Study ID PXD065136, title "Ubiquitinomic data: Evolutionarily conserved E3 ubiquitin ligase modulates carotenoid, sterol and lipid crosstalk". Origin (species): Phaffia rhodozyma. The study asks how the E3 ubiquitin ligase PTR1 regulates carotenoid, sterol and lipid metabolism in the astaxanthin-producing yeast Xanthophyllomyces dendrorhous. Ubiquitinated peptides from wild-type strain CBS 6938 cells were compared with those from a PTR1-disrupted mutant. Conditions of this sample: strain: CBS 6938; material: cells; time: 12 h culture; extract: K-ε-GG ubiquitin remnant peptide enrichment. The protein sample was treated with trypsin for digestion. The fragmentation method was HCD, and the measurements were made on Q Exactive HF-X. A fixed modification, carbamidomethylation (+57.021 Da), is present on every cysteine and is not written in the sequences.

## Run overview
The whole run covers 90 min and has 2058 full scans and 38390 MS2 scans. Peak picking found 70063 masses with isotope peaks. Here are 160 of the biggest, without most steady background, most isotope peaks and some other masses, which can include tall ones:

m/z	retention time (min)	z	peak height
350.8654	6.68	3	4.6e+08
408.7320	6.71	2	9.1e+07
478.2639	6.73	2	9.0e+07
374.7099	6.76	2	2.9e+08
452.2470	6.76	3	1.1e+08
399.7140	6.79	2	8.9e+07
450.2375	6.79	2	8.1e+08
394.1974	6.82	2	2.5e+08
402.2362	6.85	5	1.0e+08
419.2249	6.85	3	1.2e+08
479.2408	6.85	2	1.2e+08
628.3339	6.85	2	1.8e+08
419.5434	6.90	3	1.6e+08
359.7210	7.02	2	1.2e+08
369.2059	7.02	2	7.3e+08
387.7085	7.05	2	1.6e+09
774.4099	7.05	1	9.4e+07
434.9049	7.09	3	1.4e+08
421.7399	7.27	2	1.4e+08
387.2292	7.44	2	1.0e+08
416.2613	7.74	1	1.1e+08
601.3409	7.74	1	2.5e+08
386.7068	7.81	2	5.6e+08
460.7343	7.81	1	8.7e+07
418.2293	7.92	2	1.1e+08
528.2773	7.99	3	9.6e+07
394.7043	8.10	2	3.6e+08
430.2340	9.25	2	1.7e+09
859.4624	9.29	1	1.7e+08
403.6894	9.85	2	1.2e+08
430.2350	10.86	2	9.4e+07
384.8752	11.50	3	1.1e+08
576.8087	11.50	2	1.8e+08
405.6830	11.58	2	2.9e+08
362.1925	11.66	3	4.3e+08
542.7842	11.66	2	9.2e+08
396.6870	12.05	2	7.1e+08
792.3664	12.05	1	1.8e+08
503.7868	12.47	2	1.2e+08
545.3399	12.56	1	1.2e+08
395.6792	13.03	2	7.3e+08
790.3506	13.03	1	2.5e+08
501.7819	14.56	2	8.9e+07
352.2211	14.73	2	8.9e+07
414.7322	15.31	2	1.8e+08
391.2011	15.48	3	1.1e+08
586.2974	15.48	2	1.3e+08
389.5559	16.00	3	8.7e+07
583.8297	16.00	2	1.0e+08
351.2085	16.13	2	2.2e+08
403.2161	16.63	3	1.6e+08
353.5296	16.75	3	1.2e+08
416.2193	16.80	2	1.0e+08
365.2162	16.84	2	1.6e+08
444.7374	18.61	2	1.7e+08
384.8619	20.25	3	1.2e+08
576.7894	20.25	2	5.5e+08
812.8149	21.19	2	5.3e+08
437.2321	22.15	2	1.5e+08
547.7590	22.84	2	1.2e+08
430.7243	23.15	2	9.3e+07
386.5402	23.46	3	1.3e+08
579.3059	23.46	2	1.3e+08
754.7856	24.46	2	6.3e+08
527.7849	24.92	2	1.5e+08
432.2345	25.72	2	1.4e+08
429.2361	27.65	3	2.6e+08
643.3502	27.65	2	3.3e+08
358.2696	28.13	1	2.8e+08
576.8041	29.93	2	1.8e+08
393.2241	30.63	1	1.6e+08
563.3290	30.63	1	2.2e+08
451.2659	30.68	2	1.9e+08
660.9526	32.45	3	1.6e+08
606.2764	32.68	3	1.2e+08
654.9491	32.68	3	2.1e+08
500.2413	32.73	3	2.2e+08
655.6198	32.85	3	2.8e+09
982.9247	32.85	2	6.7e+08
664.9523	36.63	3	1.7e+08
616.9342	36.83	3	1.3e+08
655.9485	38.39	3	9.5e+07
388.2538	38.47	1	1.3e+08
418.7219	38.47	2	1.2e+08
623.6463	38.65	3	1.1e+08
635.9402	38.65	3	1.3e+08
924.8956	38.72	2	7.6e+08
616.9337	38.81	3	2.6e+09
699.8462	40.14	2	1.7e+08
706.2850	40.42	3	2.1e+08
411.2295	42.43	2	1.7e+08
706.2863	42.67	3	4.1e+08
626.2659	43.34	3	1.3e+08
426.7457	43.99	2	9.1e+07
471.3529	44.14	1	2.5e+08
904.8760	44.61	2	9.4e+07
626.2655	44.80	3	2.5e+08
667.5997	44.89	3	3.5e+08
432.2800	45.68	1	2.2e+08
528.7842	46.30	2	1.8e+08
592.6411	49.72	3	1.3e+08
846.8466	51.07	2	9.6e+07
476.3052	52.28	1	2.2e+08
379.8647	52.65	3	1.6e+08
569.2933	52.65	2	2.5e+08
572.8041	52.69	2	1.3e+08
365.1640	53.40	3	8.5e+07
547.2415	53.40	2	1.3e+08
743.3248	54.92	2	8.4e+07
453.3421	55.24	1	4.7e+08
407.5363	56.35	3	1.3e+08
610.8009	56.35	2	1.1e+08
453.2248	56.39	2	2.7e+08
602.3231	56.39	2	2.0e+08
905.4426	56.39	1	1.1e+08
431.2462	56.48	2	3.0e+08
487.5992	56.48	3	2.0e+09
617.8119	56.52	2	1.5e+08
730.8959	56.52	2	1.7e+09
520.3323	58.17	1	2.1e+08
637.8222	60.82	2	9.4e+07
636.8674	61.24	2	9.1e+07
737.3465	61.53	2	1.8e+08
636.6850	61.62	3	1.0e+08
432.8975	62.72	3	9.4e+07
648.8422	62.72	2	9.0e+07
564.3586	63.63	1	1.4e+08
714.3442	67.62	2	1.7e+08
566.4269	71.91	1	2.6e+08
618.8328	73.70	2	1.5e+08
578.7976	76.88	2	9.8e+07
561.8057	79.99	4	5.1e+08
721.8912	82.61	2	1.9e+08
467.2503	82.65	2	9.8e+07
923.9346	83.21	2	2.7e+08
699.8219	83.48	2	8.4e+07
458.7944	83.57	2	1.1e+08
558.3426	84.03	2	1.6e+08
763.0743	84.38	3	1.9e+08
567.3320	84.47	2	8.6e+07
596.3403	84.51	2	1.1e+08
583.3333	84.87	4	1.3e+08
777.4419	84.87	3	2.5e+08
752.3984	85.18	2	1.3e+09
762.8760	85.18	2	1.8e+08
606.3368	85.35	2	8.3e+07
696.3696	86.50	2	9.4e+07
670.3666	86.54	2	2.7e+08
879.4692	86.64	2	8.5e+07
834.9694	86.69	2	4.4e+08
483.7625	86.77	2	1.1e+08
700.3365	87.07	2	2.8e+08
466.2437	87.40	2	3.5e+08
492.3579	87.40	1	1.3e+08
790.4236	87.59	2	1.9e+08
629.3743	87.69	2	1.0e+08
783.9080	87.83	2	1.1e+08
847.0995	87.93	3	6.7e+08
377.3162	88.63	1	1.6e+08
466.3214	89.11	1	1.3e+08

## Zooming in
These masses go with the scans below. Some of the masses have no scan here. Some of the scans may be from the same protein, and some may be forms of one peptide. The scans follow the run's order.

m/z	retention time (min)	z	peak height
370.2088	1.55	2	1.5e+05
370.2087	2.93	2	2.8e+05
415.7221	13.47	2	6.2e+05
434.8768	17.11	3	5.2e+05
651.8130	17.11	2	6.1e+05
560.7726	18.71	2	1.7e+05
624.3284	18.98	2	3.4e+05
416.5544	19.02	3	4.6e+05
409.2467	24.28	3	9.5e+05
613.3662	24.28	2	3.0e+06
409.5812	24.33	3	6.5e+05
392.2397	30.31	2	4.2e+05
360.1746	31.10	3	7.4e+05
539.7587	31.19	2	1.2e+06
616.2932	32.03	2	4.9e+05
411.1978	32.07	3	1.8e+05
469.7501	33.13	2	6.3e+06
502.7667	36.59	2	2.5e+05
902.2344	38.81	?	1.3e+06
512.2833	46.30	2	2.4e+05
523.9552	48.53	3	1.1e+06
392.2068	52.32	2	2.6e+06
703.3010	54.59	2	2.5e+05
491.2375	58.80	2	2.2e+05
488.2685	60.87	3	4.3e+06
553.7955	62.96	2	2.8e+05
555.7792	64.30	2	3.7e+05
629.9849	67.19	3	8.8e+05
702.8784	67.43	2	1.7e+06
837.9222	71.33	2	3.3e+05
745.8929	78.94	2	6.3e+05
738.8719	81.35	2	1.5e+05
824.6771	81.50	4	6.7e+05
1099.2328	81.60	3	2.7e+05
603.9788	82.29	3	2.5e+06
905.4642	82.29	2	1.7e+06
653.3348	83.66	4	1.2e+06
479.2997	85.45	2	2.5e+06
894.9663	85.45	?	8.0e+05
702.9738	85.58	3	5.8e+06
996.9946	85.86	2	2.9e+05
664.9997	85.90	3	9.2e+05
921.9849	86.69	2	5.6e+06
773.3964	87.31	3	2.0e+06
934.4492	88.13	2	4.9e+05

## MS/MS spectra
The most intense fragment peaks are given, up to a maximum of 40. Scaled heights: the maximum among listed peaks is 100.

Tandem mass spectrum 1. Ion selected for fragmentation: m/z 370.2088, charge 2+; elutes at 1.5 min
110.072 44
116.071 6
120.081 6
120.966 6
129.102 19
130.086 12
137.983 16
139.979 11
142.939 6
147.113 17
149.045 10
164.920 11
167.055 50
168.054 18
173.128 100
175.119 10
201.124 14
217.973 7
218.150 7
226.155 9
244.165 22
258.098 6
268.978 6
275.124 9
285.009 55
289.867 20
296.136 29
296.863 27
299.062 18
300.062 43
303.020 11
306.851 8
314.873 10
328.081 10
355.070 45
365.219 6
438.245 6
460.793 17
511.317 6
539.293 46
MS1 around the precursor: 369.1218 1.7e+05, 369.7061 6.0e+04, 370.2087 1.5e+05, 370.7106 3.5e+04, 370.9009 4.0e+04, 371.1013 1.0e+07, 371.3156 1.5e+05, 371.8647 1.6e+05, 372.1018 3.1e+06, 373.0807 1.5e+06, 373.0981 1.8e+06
Peak annotations: 110.072 (Imm-H); 129.102 (y1-18); 130.086 (y1-17); 147.113 (y1); 173.128 (a2); 201.124 (b2); 226.155 (y2-18); 244.165 (y2); 296.136 (internal-TGH); 438.245 (y4); 539.293 (y5)
Putative peptide: SLTGHPK, probability 95%

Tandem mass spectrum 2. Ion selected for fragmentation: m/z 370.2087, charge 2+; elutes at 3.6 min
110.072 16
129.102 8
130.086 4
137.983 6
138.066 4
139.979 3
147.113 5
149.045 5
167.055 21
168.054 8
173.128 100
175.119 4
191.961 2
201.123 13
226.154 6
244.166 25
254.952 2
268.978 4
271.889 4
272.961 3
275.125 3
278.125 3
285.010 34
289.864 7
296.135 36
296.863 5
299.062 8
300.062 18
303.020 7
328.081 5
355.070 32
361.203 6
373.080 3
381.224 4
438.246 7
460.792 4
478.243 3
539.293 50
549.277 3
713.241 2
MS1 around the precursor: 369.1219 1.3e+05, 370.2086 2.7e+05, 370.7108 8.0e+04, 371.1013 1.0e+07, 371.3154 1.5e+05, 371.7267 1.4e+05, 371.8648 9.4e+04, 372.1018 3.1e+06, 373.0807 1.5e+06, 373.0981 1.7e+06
Same precursor as scan 1, but 2 min later. Recurring here: that scan's b2, y1, y2, y4 and y5.
Peak annotations: 110.072 (Imm-H); 129.102 (y1-18); 130.086 (y1-17); 147.113 (y1); 173.128 (a2); 201.123 (b2); 226.154 (y2-18); 244.166 (y2); 278.125 (internal-TGH-18); 296.135 (internal-TGH); 361.203 (parent-18^2+); 381.224 (y3); 438.246 (y4); 478.243 (b5-18); 539.293 (y5)
Putative peptide: SLTGHPK, probability 99%

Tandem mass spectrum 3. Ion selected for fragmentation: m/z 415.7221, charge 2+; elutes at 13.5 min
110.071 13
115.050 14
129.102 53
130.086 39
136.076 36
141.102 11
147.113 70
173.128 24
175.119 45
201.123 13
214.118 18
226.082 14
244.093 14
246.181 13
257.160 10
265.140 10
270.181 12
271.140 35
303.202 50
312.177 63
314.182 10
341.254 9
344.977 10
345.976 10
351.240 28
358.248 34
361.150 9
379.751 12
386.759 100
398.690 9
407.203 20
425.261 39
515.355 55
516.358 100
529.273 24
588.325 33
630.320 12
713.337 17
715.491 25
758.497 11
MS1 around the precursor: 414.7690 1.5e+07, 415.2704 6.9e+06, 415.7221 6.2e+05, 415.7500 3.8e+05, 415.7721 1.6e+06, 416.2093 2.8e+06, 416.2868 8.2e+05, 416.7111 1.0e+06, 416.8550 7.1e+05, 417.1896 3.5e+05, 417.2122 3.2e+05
Peak annotations: no ion series assigned
Putative peptide: unidentified

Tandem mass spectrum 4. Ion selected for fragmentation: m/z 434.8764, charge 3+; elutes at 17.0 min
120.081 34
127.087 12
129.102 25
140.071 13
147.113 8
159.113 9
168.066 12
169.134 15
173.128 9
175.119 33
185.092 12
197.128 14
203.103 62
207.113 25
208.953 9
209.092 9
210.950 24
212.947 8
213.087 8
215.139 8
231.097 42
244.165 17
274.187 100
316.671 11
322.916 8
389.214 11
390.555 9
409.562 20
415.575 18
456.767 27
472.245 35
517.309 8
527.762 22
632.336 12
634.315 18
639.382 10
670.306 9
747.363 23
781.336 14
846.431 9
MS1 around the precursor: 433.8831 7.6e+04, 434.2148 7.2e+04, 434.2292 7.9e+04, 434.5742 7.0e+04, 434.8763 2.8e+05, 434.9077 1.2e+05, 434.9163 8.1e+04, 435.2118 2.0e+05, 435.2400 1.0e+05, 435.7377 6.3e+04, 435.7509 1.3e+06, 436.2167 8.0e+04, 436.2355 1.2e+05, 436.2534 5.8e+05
Peak annotations: 169.134 (internal-PV-28); 175.119 (y1); 197.128 (internal-PV); 203.103 (a2); 213.087 (b2-18); 231.097 (b2); 274.187 (y2); 316.671 (y5^2+); 389.214 (y3); 472.245 (y8^2+); 517.309 (y4); 527.762 (y9-18^2+); 632.336 (y5); 670.306 (internal-PVDDKD); 747.363 (y6); 846.431 (y7)
Putative peptide: TEEPVDDKDVR, probability 99%

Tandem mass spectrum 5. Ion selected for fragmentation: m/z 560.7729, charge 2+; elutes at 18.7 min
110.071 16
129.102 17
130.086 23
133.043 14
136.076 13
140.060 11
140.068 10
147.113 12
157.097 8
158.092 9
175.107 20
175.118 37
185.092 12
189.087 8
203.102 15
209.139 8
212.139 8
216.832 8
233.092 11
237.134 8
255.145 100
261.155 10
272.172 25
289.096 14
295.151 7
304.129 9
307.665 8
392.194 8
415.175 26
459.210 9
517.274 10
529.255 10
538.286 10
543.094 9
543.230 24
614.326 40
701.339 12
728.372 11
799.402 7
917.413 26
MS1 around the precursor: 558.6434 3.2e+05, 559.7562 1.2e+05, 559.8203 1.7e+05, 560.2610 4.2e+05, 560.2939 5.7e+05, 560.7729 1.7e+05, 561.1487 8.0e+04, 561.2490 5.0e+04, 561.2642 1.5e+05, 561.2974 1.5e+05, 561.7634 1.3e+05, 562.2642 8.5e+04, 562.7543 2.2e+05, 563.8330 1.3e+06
Peak annotations: 136.076 (Imm-Y); 158.092 (y1-17); 175.118 (y1); 233.092 (b2-18); 304.129 (b3-18); 307.665 (y6^2+); 517.274 (y5); 614.326 (y6); 701.339 (b7); 728.372 (y7); 799.402 (y8)
Putative peptide: YSAANPPTSGR, probability 99%

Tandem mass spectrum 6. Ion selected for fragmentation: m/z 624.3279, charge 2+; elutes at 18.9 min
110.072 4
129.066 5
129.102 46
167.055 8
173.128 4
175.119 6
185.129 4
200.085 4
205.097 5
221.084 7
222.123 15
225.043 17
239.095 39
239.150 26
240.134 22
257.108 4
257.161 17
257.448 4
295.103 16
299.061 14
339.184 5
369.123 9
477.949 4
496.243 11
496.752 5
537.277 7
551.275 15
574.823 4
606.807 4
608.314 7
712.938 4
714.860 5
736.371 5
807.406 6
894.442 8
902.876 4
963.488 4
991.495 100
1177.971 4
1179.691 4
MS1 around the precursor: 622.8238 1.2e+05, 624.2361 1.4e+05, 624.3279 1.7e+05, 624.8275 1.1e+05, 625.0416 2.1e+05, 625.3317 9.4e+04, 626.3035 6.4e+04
Peak annotations: 129.066 (internal-AG); 175.119 (y1); 239.150 (b2-18); 240.134 (b2-17); 257.161 (b2); 537.277 (y5); 551.275 (y11-18^2+); 608.314 (y6); 736.371 (y7); 807.406 (y8); 894.442 (y9); 991.495 (y10)
Putative peptide: KQPSAQASFAGR, probability 99%

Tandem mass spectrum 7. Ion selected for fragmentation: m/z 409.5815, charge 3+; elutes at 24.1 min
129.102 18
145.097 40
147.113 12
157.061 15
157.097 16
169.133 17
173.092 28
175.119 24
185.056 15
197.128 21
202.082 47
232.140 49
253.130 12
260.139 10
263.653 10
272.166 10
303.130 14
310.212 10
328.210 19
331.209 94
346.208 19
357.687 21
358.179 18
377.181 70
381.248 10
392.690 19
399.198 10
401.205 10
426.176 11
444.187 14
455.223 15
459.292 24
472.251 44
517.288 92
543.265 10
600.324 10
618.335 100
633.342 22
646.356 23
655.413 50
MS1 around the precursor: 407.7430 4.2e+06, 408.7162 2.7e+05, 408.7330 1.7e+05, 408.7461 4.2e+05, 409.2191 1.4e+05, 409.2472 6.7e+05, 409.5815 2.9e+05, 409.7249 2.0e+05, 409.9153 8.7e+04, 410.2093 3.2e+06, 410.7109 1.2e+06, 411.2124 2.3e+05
Peak annotations: 129.102 (y1-18); 147.113 (y1); 328.210 (y6^2+); 346.208 (y3); 455.223 (b5-17); 459.292 (y4); 472.251 (b5); 655.413 (y6)
Putative peptide: TKGNAVPVIAQK with an M+1 precursor, probability 90%

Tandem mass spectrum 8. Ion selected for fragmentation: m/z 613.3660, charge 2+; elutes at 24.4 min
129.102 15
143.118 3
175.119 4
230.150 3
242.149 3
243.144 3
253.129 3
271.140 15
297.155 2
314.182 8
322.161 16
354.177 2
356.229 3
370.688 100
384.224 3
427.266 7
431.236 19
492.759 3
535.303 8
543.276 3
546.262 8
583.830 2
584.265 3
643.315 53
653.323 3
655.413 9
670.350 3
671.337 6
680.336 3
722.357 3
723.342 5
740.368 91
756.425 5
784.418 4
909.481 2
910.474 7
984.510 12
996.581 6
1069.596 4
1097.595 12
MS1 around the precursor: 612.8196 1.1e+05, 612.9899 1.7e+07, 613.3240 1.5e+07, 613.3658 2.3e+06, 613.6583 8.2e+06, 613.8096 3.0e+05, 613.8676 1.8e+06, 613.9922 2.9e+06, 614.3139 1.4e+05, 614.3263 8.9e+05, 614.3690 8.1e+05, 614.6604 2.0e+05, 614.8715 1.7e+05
Peak annotations: 129.102 (y1-18); 230.150 (b2); 384.224 (b8^2+); 655.413 (y6); 996.581 (y10)
Putative peptide: TKGNAVPVIAQK, probability 90%

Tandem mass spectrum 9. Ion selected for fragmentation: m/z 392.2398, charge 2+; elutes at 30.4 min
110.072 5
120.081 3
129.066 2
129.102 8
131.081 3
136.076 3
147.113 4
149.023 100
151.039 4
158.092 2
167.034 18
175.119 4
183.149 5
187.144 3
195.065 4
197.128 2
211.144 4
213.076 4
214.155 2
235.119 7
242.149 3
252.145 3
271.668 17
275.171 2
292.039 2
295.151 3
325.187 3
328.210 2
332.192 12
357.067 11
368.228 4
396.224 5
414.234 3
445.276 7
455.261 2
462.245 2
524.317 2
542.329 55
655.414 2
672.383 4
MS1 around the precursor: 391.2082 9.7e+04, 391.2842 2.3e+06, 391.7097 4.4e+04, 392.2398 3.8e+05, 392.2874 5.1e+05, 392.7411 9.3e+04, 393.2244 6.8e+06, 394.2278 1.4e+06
Peak annotations: 129.066 (b2); 129.102 (y1-18); 147.113 (y1); 214.155 (a3); 242.149 (b3); 271.668 (y6^2+); 275.171 (y3); 325.187 (internal-PLGG); 328.210 (y7^2+); 332.192 (y4); 396.224 (internal-PLGGA); 445.276 (y5); 542.329 (y6); 655.414 (y7)
Putative peptide: GAIPLGGAK, probability 99%

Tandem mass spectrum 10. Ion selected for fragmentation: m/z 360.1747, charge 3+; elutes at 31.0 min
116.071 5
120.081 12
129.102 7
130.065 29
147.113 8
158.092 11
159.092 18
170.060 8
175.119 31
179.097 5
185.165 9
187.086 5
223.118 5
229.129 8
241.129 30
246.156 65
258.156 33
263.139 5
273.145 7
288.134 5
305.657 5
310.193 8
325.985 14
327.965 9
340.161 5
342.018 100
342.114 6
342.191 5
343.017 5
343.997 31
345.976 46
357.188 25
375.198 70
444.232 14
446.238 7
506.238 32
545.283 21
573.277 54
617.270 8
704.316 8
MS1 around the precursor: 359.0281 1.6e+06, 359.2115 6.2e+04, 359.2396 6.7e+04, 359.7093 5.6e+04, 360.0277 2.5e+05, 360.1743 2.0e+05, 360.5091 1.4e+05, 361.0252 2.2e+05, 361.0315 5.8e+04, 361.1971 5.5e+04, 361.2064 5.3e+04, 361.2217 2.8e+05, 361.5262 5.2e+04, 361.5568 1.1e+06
Peak annotations: 158.092 (y1-17); 159.092 (Imm-W); 175.119 (y1); 179.097 (y3-18^2+); 229.129 (y2-17); 241.129 (b2-17); 246.156 (y2); 258.156 (b2); 357.188 (y3-18); 375.198 (y3); 444.232 (b3); 506.238 (y4); 545.283 (a4); 573.277 (b4); 617.270 (y5-18); 704.316 (b5)
Putative peptide: TRWEMEAR, probability 99%

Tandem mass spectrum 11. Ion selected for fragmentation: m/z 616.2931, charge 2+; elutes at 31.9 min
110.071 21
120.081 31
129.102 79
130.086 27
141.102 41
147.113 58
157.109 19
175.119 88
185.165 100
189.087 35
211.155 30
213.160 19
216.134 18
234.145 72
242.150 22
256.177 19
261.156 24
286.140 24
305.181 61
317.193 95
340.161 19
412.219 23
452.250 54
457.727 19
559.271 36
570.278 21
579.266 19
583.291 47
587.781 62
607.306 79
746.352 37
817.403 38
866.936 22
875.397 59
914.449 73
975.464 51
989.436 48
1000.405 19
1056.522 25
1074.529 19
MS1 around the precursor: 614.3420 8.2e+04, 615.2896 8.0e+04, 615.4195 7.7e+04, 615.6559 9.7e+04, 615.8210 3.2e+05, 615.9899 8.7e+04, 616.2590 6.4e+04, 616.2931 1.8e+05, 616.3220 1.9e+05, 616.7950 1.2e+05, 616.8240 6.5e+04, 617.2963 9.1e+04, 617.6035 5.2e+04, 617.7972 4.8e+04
Peak annotations: 120.081 (Imm-F); 129.102 (y1-18); 130.086 (y1-17); 147.113 (y1); 216.134 (y2-18); 234.145 (y2); 305.181 (y3); 340.161 (b2-17); 452.250 (y4); 583.291 (y5); 746.352 (y6); 875.397 (y7); 989.436 (y8)
Putative peptide: K[GG]NEYMFASK, probability 99%

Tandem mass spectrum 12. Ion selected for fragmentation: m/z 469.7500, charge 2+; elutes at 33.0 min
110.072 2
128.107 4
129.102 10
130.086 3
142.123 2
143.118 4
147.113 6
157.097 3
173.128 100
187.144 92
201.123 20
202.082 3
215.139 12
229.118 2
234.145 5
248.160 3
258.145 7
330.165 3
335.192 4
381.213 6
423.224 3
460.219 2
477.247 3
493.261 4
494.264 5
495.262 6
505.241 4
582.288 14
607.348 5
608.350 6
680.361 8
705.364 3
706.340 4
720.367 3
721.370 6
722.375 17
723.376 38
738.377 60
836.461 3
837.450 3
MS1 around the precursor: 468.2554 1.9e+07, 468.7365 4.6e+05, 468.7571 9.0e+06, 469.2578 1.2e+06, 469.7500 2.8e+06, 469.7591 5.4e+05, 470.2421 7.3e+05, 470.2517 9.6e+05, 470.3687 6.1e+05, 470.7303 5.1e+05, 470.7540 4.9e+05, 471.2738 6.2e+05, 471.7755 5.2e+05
Peak annotations: 129.102 (y1-18); 130.086 (y1-17); 147.113 (y1); 157.097 (internal-VG); 173.128 (a2); 201.123 (b2); 202.082 (internal-SN); 234.145 (y2); 258.145 (b3); 381.213 (y3); 477.247 (y4-18); 582.288 (y5); 720.367 (y7-18); 738.377 (y7); 837.450 (y8)
Putative peptide: TVGVSNFSK, probability 99%
Looks chimeric with: TLDLSASTK [z=2] - 215.139 (b2); 248.160 (y2); 330.165 (b3); 335.192 (y3); 493.261 (y5); 721.370 (y7)

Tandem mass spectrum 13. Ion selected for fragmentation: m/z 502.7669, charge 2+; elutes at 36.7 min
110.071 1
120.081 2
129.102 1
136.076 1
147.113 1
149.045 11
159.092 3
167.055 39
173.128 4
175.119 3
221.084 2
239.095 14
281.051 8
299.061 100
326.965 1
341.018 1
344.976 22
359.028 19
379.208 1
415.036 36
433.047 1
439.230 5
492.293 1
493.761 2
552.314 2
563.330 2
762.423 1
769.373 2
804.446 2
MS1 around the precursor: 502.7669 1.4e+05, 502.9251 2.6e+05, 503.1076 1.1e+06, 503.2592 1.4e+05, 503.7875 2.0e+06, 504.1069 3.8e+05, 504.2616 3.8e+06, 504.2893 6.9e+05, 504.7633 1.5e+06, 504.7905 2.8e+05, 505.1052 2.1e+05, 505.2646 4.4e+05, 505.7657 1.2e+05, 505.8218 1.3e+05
Peak annotations: 120.081 (Imm-F); 175.119 (y1); 379.208 (y3); 492.293 (y4); 493.761 (parent-18^2+); 563.330 (y5); 762.423 (y7)
Putative peptide: QNAQALGFR, probability 90%

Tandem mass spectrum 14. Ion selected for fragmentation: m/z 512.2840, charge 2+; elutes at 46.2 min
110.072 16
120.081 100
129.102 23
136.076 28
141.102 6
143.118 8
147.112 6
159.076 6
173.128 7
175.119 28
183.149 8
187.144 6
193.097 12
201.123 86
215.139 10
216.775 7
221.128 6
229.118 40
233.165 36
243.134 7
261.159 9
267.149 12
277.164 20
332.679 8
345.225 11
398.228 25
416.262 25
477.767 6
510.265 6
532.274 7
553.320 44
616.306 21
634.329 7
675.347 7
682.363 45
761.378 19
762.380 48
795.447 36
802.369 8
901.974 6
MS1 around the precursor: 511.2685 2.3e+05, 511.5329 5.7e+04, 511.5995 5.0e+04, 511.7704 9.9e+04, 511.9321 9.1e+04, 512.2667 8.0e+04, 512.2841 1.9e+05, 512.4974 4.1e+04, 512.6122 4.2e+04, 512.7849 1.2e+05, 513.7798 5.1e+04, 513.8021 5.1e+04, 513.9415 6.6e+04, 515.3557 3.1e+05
Peak annotations: 110.072 (Imm-H); 175.119 (y1); 201.123 (a2); 215.139 (internal-LE-28); 229.118 (b2); 243.134 (internal-LE); 277.164 (y5^2+); 332.679 (y6-18^2+); 345.225 (y3); 398.228 (y7^2+); 416.262 (y4); 553.320 (y5); 682.363 (y6); 795.447 (y7)
Putative peptide: DILEHAGIR, probability 99%

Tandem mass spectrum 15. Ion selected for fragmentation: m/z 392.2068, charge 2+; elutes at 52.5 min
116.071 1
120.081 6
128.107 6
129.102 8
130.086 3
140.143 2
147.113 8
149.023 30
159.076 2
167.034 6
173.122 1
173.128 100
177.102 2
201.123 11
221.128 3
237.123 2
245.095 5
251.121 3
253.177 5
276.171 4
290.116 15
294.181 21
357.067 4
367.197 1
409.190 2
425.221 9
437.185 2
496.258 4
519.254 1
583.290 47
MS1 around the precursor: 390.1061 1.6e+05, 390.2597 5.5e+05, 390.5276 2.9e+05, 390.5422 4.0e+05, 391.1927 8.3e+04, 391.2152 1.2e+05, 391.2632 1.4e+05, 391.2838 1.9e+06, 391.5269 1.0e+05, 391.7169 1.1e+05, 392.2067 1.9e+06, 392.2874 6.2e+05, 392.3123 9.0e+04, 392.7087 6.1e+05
Peak annotations: 120.081 (Imm-F); 129.102 (y1-18); 130.086 (y1-17); 147.113 (y1); 159.076 (internal-SA); 173.128 (a2); 201.123 (b2); 276.171 (y2-18); 290.116 (internal-SAM); 294.181 (y2); 425.221 (y3); 437.185 (internal-SAMF); 496.258 (y4); 583.290 (y5)
Putative peptide: SISAMFK, probability 99%

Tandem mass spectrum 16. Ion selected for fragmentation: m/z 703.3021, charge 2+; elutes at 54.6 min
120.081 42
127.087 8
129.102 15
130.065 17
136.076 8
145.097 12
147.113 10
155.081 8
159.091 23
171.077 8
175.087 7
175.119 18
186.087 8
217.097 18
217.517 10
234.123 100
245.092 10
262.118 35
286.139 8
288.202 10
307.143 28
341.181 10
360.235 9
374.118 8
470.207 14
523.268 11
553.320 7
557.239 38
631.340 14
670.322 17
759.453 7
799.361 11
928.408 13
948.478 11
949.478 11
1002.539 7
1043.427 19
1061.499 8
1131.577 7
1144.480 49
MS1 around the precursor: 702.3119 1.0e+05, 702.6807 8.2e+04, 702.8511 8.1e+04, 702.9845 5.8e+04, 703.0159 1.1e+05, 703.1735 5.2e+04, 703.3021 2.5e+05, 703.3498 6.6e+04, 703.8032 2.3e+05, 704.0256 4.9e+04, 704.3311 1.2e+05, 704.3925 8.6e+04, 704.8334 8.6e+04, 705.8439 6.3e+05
Peak annotations: 120.081 (Imm-F); 129.102 (y1-18); 136.076 (Imm-Y); 147.113 (y1); 234.123 (a2); 245.092 (b2-17); 262.118 (b2); 307.143 (y2); 374.118 (internal-DEE); 470.207 (y3); 557.239 (y4); 670.322 (y5); 799.361 (y6); 928.408 (y7); 1043.427 (y8); 1144.480 (y9)
Putative peptide: NFTDEEISYCK, probability 99%

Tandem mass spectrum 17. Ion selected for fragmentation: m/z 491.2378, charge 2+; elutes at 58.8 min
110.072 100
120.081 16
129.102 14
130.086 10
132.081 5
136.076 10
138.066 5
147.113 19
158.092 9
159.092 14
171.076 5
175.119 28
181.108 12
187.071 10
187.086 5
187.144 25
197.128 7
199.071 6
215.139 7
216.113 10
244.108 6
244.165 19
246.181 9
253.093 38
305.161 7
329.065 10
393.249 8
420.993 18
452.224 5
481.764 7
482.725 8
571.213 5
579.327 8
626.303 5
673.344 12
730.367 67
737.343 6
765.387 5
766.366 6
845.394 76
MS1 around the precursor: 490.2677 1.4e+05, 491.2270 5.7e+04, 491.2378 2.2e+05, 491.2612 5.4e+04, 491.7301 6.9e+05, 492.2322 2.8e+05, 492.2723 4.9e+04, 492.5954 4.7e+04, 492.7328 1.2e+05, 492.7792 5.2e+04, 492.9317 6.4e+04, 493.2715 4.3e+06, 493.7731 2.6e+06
Peak annotations: 120.081 (Imm-F); 129.102 (y1-18); 130.086 (y1-17); 147.113 (y1); 159.092 (Imm-W); 199.071 (b2-18); 246.181 (y2); 393.249 (y3); 482.725 (parent-17^2+); 571.213 (b5-18); 579.327 (y4); 765.387 (y6)
Putative peptide: ESGEWFVK, probability 95%

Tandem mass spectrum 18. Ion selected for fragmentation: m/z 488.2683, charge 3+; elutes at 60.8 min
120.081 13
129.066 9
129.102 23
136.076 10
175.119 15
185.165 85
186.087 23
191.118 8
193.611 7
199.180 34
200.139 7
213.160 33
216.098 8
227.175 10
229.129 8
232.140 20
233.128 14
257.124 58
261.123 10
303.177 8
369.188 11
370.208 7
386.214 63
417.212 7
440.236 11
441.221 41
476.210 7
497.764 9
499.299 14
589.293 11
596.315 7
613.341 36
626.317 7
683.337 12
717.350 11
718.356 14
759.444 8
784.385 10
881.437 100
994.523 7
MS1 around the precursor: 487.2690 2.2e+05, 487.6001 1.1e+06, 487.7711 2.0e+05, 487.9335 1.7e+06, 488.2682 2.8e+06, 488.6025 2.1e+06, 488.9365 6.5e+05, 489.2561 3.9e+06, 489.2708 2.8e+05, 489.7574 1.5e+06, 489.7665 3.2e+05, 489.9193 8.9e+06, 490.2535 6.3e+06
Peak annotations: 129.066 (internal-AG); 175.119 (y1); 185.165 (a2); 186.087 (internal-GQ); 213.160 (b2); 232.140 (y2); 257.124 (internal-AGQ); 303.177 (y3); 370.208 (internal-AGQL); 440.236 (y4); 441.221 (y8^2+); 497.764 (y9^2+); 626.317 (y5); 683.337 (y6); 784.385 (y7); 881.437 (y8); 994.523 (y9)
Putative peptide: LVAGQLPTGWHAGR, probability 99%

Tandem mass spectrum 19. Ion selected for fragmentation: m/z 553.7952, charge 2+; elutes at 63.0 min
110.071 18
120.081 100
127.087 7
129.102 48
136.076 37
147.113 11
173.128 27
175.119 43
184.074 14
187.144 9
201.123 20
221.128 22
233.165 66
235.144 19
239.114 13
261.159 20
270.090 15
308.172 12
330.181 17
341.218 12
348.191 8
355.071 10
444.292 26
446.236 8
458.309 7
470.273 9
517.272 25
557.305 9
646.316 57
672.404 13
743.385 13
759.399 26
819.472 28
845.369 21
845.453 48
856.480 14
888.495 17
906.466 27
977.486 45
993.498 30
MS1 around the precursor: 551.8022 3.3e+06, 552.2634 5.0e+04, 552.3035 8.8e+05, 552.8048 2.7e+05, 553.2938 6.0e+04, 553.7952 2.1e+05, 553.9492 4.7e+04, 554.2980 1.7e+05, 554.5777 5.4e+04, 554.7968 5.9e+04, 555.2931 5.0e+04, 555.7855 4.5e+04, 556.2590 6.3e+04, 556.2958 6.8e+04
Peak annotations: 120.081 (Imm-F); 173.128 (a2); 175.119 (y1); 201.123 (b2); 330.181 (b3-18); 348.191 (b3); 446.236 (y4); 517.272 (y5); 646.316 (y6); 759.399 (y7); 906.466 (y8); 993.498 (y9)
Putative peptide: ISFIEAEAAR, probability 99%

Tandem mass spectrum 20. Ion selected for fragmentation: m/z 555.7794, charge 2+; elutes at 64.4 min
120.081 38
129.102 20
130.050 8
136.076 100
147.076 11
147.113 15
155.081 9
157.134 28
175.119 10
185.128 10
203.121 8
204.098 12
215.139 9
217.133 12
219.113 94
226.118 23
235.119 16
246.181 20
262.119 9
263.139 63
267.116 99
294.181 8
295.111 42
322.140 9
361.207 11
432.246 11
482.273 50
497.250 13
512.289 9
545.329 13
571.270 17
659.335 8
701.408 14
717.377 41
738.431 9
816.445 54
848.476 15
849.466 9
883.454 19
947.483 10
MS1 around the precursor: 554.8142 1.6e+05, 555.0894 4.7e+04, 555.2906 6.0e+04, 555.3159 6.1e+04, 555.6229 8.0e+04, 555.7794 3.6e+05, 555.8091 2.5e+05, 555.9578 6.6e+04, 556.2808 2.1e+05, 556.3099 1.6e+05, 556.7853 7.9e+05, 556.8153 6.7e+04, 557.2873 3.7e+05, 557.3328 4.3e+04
Peak annotations: no ion series assigned
Putative peptide: unassigned

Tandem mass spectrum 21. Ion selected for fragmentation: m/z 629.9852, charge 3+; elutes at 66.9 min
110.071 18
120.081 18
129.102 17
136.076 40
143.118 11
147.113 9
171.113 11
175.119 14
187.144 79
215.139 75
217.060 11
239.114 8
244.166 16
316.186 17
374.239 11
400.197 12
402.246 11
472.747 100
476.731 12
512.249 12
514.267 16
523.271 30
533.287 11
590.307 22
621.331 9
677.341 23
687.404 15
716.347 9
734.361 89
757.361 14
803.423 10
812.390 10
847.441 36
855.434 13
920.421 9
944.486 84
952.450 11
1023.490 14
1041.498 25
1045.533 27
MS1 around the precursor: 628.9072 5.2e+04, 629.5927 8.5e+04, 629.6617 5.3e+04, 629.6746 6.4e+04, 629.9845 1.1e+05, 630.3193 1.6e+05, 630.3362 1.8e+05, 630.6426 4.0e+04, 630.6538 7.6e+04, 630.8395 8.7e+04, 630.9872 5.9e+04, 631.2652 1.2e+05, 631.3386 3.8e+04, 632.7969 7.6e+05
Peak annotations: 110.071 (Imm-H); 136.076 (Imm-Y); 175.119 (y1); 400.197 (b3); 402.246 (y4); 476.731 (b9-18^2+); 512.249 (b10-18^2+); 533.287 (y5); 590.307 (y6); 677.341 (y7); 716.347 (y8-18); 734.361 (y8); 812.390 (b7); 847.441 (y9); 952.450 (b9-18); 1023.490 (b10-18); 1041.498 (b10)
Putative peptide: YVHPSEVGTAIGSGMGGIR, probability 99%
Looks chimeric with: TLTPCALELGGK [z=2] - 147.113 (y1); 215.139 (b2); 316.186 (b3); 374.239 (y4); 687.404 (y7); 944.486 (y9); 1045.533 (y10)

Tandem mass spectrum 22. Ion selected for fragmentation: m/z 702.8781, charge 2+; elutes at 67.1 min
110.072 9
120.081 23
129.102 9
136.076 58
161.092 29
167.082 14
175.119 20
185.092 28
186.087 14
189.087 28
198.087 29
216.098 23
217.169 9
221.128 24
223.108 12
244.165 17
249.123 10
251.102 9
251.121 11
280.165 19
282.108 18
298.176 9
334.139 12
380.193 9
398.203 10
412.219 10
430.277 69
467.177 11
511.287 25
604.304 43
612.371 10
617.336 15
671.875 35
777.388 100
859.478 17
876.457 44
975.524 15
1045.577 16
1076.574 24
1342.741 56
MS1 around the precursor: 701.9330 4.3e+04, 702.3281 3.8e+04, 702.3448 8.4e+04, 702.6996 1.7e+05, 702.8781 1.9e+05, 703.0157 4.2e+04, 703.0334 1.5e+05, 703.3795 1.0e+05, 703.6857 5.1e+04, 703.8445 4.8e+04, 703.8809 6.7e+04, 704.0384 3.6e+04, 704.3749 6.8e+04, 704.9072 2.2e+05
Peak annotations: 120.081 (Imm-F); 129.102 (y1-18); 198.087 (b3-18); 216.098 (b3); 380.193 (y7-18^2+); 412.219 (b5-18); 511.287 (b6-18); 777.388 (y7); 876.457 (y8); 975.524 (y9); 1076.574 (y10)
Putative peptide: GSALTVVPFNQGSK, probability 90%

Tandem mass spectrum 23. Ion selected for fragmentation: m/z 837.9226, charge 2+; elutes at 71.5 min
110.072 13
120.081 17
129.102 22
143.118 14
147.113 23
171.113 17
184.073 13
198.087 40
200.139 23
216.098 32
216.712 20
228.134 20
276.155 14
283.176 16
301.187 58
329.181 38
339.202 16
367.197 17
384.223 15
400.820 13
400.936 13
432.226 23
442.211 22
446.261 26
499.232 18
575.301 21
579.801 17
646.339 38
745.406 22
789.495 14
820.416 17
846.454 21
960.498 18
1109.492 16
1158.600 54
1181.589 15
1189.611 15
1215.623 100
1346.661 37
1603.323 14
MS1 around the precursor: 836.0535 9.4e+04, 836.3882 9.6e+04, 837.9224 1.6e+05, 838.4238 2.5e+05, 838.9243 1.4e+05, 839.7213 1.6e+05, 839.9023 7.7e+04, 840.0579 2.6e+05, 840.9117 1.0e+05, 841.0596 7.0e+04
Peak annotations: 129.102 (y1-18); 143.118 (internal-GL-28); 147.113 (y1); 171.113 (internal-GL); 198.087 (b3-18); 216.098 (b3); 276.155 (y2); 301.187 (a4); 329.181 (b4); 442.211 (b5-18); 446.261 (y4); 499.232 (b6-18); 575.301 (y5); 579.801 (y11^2+); 646.339 (y6); 745.406 (y7); 846.454 (y8); 960.498 (y9); 1158.600 (y11); 1215.623 (y12); 1346.661 (y13)
Putative peptide: GTGLMGPTNTVAEGLEK, probability 99%

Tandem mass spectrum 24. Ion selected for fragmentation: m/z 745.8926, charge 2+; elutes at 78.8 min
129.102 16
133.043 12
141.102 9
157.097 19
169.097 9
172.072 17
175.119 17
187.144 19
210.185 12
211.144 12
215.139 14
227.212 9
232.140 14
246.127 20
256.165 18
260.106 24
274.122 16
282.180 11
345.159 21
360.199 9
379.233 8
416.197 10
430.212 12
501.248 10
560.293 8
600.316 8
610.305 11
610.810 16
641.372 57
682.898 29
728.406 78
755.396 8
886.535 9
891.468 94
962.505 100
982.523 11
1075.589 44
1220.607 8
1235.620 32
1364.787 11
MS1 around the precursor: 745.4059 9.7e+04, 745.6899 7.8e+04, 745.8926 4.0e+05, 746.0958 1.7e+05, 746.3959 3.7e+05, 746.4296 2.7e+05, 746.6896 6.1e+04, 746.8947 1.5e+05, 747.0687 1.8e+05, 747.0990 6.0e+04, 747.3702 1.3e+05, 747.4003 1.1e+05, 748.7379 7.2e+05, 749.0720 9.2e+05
Peak annotations: 129.102 (a2); 133.043 (Imm-C(cam)); 157.097 (b2); 175.119 (y1); 211.144 (internal-PL); 232.140 (y2); 246.127 (internal-CL-28); 256.165 (b3); 260.106 (internal-VC); 274.122 (internal-CL); 282.180 (internal-PLA); 345.159 (internal-CLA); 360.199 (y3); 416.197 (b4); 600.316 (b6); 641.372 (y6); 728.406 (y7); 891.468 (y8); 962.505 (y9); 1075.589 (y10); 1235.620 (y11)
Putative peptide: GVVCLAYSPLAQGR, probability 99%

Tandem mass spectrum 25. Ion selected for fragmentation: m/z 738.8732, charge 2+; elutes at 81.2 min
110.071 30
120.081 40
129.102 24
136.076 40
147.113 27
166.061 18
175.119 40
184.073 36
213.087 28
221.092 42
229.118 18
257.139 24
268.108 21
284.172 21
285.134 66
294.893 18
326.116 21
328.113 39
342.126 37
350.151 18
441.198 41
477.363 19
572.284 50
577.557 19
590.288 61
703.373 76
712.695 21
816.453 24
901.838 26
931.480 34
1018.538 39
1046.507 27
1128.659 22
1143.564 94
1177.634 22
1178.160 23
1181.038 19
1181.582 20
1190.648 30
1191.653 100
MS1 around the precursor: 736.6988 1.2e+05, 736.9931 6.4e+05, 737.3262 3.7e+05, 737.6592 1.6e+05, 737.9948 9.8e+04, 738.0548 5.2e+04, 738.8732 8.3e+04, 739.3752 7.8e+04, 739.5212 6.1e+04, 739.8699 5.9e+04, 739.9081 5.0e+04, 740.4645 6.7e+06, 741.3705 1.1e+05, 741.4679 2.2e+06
Peak annotations: 136.076 (Imm-Y); 175.119 (y1); 221.092 (b2); 328.113 (internal-PDD); 441.198 (internal-LPDD); 572.284 (y10^2+); 590.288 (y5); 703.373 (y6); 816.453 (y7); 931.480 (y8); 1046.507 (y9); 1143.564 (y10)
Putative peptide: YGLPDDIIAQTDR, probability 99%

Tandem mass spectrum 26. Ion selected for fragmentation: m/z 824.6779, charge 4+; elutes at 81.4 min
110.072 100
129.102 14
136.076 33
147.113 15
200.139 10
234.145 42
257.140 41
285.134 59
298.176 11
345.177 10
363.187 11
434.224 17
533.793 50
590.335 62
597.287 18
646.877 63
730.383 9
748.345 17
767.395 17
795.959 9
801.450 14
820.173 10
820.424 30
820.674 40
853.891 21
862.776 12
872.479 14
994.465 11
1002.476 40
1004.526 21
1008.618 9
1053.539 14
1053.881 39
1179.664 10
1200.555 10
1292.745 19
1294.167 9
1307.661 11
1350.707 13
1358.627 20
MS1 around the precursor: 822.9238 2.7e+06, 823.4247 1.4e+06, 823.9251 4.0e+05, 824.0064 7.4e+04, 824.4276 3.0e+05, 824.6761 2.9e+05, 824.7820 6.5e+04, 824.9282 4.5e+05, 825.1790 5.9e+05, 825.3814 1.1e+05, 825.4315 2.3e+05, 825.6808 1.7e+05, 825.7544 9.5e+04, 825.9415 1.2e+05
Peak annotations: 110.072 (Imm-H); 129.102 (y1-18); 136.076 (Imm-Y); 147.113 (y1); 234.145 (y2); 257.140 (a2); 285.134 (b2); 298.176 (internal-PLS); 345.177 (y3-18); 363.187 (y3); 434.224 (y4); 533.793 (b9^2+); 590.335 (b10^2+); 597.287 (y5); 646.877 (b11^2+); 748.345 (y14^2+); 767.395 (y7); 820.173 (parent-18^4+); 820.424 (parent-17^4+); 820.674 (parent-17^4+ isotope); 853.891 (y16^2+); 862.776 (b24^3+); 1002.476 (y19^2+); 1004.526 (y28^3+); 1053.539 (y29^3+); 1053.881 (y29^3+ isotope); 1179.664 (b10); 1200.555 (y11); 1292.745 (b11); 1358.627 (y13)
Putative peptide: HFVTRPTQVILPLSPNHGTFGNDGLYAESK, probability 99%

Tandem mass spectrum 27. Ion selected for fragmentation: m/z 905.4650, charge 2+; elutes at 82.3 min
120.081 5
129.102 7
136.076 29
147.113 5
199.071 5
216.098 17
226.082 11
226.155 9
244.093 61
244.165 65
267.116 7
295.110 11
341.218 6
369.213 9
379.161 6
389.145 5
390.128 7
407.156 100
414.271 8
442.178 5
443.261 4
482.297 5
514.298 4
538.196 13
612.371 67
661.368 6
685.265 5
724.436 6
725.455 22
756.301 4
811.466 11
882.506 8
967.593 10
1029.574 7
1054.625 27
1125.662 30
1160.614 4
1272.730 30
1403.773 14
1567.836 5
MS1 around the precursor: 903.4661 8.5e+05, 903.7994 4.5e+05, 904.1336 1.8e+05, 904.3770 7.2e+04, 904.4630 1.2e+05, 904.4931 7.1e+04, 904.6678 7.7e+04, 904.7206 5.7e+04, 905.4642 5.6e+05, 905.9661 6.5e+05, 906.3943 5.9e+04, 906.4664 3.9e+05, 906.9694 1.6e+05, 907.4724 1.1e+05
Peak annotations: 120.081 (Imm-F); 129.102 (y1-18); 136.076 (Imm-Y); 147.113 (y1); 216.098 (a2); 226.082 (b2-18); 226.155 (y2-18); 244.093 (b2); 244.165 (y2); 267.116 (internal-YM-28); 295.110 (internal-YM); 369.213 (internal-LPTG); 379.161 (a3); 389.145 (b3-18); 390.128 (b3-17); 407.156 (b3); 414.271 (y4); 442.178 (internal-YMF); 443.261 (internal-SK[GG]L); 514.298 (internal-ASK[GG]L); 538.196 (b4); 612.371 (y6); 685.265 (b5); 725.455 (y7); 756.301 (b6); 967.593 (y8); 1054.625 (y9); 1125.662 (y10); 1272.730 (y11); 1403.773 (y12)
Putative peptide: NEYMFASK[GG]LPTGLPK, probability 99%

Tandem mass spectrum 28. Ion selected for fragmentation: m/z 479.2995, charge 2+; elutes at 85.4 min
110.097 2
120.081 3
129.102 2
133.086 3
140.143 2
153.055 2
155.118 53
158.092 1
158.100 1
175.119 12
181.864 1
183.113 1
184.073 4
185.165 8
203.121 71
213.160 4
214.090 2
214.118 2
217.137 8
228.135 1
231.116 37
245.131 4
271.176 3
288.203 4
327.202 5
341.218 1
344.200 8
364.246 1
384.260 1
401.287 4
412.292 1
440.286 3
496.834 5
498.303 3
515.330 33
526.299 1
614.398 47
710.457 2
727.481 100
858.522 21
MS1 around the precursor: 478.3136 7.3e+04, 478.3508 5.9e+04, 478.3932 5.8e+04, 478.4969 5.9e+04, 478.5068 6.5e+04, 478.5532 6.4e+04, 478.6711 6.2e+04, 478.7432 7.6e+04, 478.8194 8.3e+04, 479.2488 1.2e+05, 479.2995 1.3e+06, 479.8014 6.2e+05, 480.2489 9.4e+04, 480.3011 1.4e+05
Peak annotations: 158.092 (y1-17); 175.119 (y1); 185.165 (internal-LV-28); 203.121 (a2); 213.160 (internal-LV); 214.118 (internal-VN); 217.137 (internal-ML-28); 228.135 (internal-NL); 231.116 (b2); 245.131 (internal-ML); 271.176 (y2-17); 288.203 (y2); 327.202 (internal-LVN); 341.218 (internal-NLL); 344.200 (b3); 364.246 (y6^2+); 384.260 (y3-17); 401.287 (y3); 440.286 (internal-LVNL); 498.303 (y4-17); 515.330 (y4); 614.398 (y5); 710.457 (y6-17); 727.481 (y6); 858.522 (y7)
Putative peptide: VMLVNLLR, probability 99%

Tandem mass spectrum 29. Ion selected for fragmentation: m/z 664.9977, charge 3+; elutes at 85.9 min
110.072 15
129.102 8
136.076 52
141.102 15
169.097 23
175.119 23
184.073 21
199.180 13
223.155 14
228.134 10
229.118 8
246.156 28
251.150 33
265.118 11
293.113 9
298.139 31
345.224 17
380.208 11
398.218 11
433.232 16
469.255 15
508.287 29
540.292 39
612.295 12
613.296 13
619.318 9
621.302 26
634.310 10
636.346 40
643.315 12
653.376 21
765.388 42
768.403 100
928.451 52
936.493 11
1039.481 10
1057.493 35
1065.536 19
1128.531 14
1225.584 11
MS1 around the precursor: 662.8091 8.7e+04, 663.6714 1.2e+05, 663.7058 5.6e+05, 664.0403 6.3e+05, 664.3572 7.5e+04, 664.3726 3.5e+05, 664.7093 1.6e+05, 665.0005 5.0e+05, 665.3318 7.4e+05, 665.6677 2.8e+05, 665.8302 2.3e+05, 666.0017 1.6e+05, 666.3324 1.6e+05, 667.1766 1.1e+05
Peak annotations: 110.072 (Imm-H); 136.076 (Imm-Y); 141.102 (internal-PA-28); 169.097 (internal-PA); 175.119 (y1); 223.155 (a2); 229.118 (internal-LD); 246.156 (y2); 251.150 (b2); 265.118 (internal-EY-28); 293.113 (internal-EY); 298.139 (internal-PAE); 345.224 (y3); 380.208 (b3-18); 398.218 (b3); 433.232 (b8^2+); 469.255 (b4); 508.287 (y4); 540.292 (b5); 613.296 (y10^2+); 619.318 (y5-17); 636.346 (y5); 653.376 (b6); 765.388 (y6); 768.403 (b7); 928.451 (y7); 936.493 (b9); 1039.481 (y8-18); 1057.493 (y8); 1065.536 (b10); 1128.531 (y9); 1225.584 (y10)
Putative peptide: HLFAALDPAEYEQYVAR, probability 99%

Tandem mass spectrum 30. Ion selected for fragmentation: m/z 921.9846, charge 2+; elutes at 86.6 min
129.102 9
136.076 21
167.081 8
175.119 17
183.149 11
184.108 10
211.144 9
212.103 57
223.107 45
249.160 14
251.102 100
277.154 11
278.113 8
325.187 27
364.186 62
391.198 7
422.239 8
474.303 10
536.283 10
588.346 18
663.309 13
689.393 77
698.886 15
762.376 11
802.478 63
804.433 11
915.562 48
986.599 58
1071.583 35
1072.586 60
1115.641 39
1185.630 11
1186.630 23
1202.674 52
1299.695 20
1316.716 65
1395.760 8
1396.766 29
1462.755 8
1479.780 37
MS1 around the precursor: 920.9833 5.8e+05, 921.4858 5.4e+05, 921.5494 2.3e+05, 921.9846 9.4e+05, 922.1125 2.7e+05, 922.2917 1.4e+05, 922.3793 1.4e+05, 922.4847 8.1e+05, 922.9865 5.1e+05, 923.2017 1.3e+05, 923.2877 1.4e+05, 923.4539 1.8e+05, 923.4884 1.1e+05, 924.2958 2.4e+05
Peak annotations: 136.076 (Imm-Y); 175.119 (y1); 223.107 (a2); 249.160 (internal-YL-28); 251.102 (b2); 277.154 (internal-YL); 278.113 (internal-YN); 364.186 (b3); 391.198 (internal-LYN); 474.303 (y4); 588.346 (y5); 689.393 (y6); 802.478 (y7); 915.562 (y8); 986.599 (y9); 1115.641 (y10); 1202.674 (y11); 1299.695 (y12-17); 1316.716 (y12); 1462.755 (y13-17); 1479.780 (y13)
Putative peptide: SYLYNSEALITNSLVR, probability 99%

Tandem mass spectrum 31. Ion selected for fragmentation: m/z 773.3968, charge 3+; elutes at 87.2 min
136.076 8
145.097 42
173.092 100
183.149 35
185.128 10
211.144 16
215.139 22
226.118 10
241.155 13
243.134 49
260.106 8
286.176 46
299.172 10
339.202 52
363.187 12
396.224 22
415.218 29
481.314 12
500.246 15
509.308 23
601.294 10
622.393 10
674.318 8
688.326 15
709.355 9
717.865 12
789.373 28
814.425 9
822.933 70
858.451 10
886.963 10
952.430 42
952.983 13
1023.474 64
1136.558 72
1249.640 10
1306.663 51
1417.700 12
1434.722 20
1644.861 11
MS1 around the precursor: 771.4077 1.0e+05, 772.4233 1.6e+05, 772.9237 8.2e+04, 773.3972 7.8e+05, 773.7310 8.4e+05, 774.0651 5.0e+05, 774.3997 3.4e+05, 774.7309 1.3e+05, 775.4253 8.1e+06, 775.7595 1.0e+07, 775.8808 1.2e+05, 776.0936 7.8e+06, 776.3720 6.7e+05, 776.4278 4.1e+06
Peak annotations: 136.076 (Imm-Y); 145.097 (a2); 173.092 (b2); 183.149 (internal-PI-28); 185.128 (internal-AL); 211.144 (internal-PI); 215.139 (internal-LE-28); 226.118 (internal-GAP); 243.134 (internal-LE); 260.106 (internal-MGA); 286.176 (b3); 299.172 (internal-IQG); 339.202 (internal-PIQ); 363.187 (y3); 396.224 (internal-PIQG); 415.218 (b4); 500.246 (y4); 509.308 (internal-PIQGI); 601.294 (y5); 622.393 (internal-PIQGII); 674.318 (b7); 688.326 (y6); 709.355 (y13-17^2+); 717.865 (y13^2+); 789.373 (y7); 814.425 (y15-17^2+); 822.933 (y15^2+); 858.451 (y16^2+); 886.963 (y17^2+); 952.430 (y8); 1023.474 (y9); 1136.558 (y10); 1249.640 (y11); 1306.663 (y12); 1417.700 (y13-17); 1434.722 (y13); 1644.861 (y15)
Putative peptide: TALEMGAPIQGIIAYTSTHTDK, probability 99%

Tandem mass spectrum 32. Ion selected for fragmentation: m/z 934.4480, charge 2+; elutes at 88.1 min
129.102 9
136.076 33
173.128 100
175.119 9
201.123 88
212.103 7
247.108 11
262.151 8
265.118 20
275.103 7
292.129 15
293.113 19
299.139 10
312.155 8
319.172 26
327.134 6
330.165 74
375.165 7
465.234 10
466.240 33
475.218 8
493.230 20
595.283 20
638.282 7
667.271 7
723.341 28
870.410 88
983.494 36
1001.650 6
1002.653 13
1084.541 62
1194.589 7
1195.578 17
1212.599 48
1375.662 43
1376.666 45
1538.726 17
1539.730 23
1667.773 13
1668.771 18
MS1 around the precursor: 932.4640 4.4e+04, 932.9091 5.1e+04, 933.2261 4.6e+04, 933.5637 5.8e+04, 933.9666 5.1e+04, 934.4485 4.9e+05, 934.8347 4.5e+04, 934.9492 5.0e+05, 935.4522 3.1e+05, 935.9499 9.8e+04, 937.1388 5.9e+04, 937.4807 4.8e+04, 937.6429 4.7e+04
Peak annotations: 136.076 (Imm-Y); 173.128 (a2); 175.119 (y1); 201.123 (b2); 262.151 (y2); 265.118 (internal-EY-28); 275.103 (internal-EY-18); 292.129 (internal-YQ); 293.113 (internal-EY); 299.139 (internal-YY-28); 312.155 (b3-18); 319.172 (y3); 327.134 (internal-YY); 330.165 (b3); 465.234 (a4); 466.240 (y4); 475.218 (b4-18); 493.230 (b4); 595.283 (y5); 638.282 (b5-18); 723.341 (y6); 870.410 (y7); 983.494 (y8); 1084.541 (y9); 1194.589 (y10-18); 1195.578 (y10-17); 1212.599 (y10); 1375.662 (y11); 1376.666 (y11 isotope); 1538.726 (y12); 1539.730 (y12 isotope); 1667.773 (y13); 1668.771 (y13 isotope)
Putative peptide: TVEYYQTIFQEFGSR, probability 99%

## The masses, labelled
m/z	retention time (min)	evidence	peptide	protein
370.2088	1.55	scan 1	SLTGHPK	Fatty acid synthase subunit alpha (A0A0F7SEZ3)
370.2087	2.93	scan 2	SLTGHPK	Fatty acid synthase subunit alpha (A0A0F7SEZ3)
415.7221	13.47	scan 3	unknown	-
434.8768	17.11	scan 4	TEEPVDDKDVR	Fatty acid synthase subunit alpha (A0A0F7SEZ3)
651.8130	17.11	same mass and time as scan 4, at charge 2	TEEPVDDKDVR	Fatty acid synthase subunit alpha (A0A0F7SEZ3)
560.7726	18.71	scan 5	YSAANPPTSGR	Aldo-keto reductase family (A0A0F7SR71)
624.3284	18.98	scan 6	KQPSAQASFAGR	Fatty acid synthase subunit alpha (A0A0F7SEZ3)
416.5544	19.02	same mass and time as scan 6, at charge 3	KQPSAQASFAGR	Fatty acid synthase subunit alpha (A0A0F7SEZ3)
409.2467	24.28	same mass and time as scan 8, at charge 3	TKGNAVPVIAQK	Fatty acid synthase subunit alpha (A0A0F7SEZ3)
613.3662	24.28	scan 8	TKGNAVPVIAQK	Fatty acid synthase subunit alpha (A0A0F7SEZ3)
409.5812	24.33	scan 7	TKGNAVPVIAQK with an M+1 precursor	Fatty acid synthase subunit alpha (A0A0F7SEZ3)
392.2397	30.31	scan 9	GAIPLGGAK	Aldo-keto reductase family (A0A0F7SR71)
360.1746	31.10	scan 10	TRWEMEAR	Fatty acid synthase subunit alpha (A0A0F7SEZ3)
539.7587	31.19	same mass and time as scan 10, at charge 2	TRWEMEAR	Fatty acid synthase subunit alpha (A0A0F7SEZ3)
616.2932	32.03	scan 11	K[GG]NEYMFASK	Fatty acid synthase subunit alpha (A0A0F7SEZ3)
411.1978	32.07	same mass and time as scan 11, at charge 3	K[GG]NEYMFASK	Fatty acid synthase subunit alpha (A0A0F7SEZ3)
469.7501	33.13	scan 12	TVGVSNFSK	Aldo-keto reductase family (A0A0F7SR71)
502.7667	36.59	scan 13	QNAQALGFR	Aldo-keto reductase family (A0A0F7SR71)
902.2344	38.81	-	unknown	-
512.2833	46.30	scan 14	DILEHAGIR	Fatty acid synthase subunit alpha (A0A0F7SEZ3)
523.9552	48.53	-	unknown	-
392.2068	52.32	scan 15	SISAMFK	Fatty acid synthase subunit alpha (A0A0F7SEZ3)
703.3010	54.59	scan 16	NFTDEEISYCK	Fatty acid synthase subunit alpha (A0A0F7SEZ3)
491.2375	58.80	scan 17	ESGEWFVK	Fatty acid synthase subunit alpha (A0A0F7SEZ3)
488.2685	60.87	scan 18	LVAGQLPTGWHAGR	Fatty acid synthase subunit alpha (A0A0F7SEZ3)
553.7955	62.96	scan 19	ISFIEAEAAR	Fatty acid synthase subunit alpha (A0A0F7SEZ3)
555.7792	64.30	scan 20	unknown	-
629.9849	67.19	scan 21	YVHPSEVGTAIGSGMGGIR	Fatty acid synthase subunit alpha (A0A0F7SEZ3)
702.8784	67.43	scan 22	GSALTVVPFNQGSK	Fatty acid synthase subunit alpha (A0A0F7SEZ3)
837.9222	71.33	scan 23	GTGLMGPTNTVAEGLEK	Fatty acid synthase subunit alpha (A0A0F7SEZ3)
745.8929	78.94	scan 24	GVVCLAYSPLAQGR	Aldo-keto reductase family (A0A0F7SR71)
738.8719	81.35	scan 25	YGLPDDIIAQTDR	Fatty acid synthase subunit alpha (A0A0F7SEZ3)
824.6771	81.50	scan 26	HFVTRPTQVILPLSPNHGTFGNDGLYAESK	Fatty acid synthase subunit alpha (A0A0F7SEZ3)
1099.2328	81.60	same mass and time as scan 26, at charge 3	HFVTRPTQVILPLSPNHGTFGNDGLYAESK	Fatty acid synthase subunit alpha (A0A0F7SEZ3)
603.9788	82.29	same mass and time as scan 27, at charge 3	NEYMFASK[GG]LPTGLPK	Fatty acid synthase subunit alpha (A0A0F7SEZ3)
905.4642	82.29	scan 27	NEYMFASK[GG]LPTGLPK	Fatty acid synthase subunit alpha (A0A0F7SEZ3)
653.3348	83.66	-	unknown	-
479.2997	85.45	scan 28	VMLVNLLR	Fatty acid synthase subunit alpha (A0A0F7SEZ3)
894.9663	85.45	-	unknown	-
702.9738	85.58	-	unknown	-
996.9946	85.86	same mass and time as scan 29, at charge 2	HLFAALDPAEYEQYVAR	Fatty acid synthase subunit alpha (A0A0F7SEZ3)
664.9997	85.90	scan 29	HLFAALDPAEYEQYVAR	Fatty acid synthase subunit alpha (A0A0F7SEZ3)
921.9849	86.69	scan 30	SYLYNSEALITNSLVR	Fatty acid synthase subunit alpha (A0A0F7SEZ3)
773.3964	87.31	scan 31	TALEMGAPIQGIIAYTSTHTDK	Fatty acid synthase subunit alpha (A0A0F7SEZ3)
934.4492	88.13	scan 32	TVEYYQTIFQEFGSR	Fatty acid synthase subunit alpha (A0A0F7SEZ3)

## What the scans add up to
- Scans 1, 2, 4, 6, 7, 8, 10, 11, 14, 15, 16, 17, 18, 19, 21, 22, 23, 25, 26, 27, 28, 29, 30, 31 and 32: 23 peptides of Fatty acid synthase subunit alpha (A0A0F7SEZ3, Phaffia rhodozyma). These scans cover residues 892-920, 967-974, 987-1016, 1047-1063, 1206-1213, 1252-1262, 1268-1276, 1330-1337, 1355-1381, 1408-1433, 1563-1584, 1656-1665, 1732-1750, 1825-1841, 1849-1864, 1892-1907 and 1947-1969 of its 2039 residues.
- Scans 5, 9, 12, 13 and 24: 5 peptides of Aldo-keto reductase family (A0A0F7SR71, Phaffia rhodozyma). These scans cover residues 174-182, 226-239, 244-254, 294-302 and 309-317 of its 342 residues.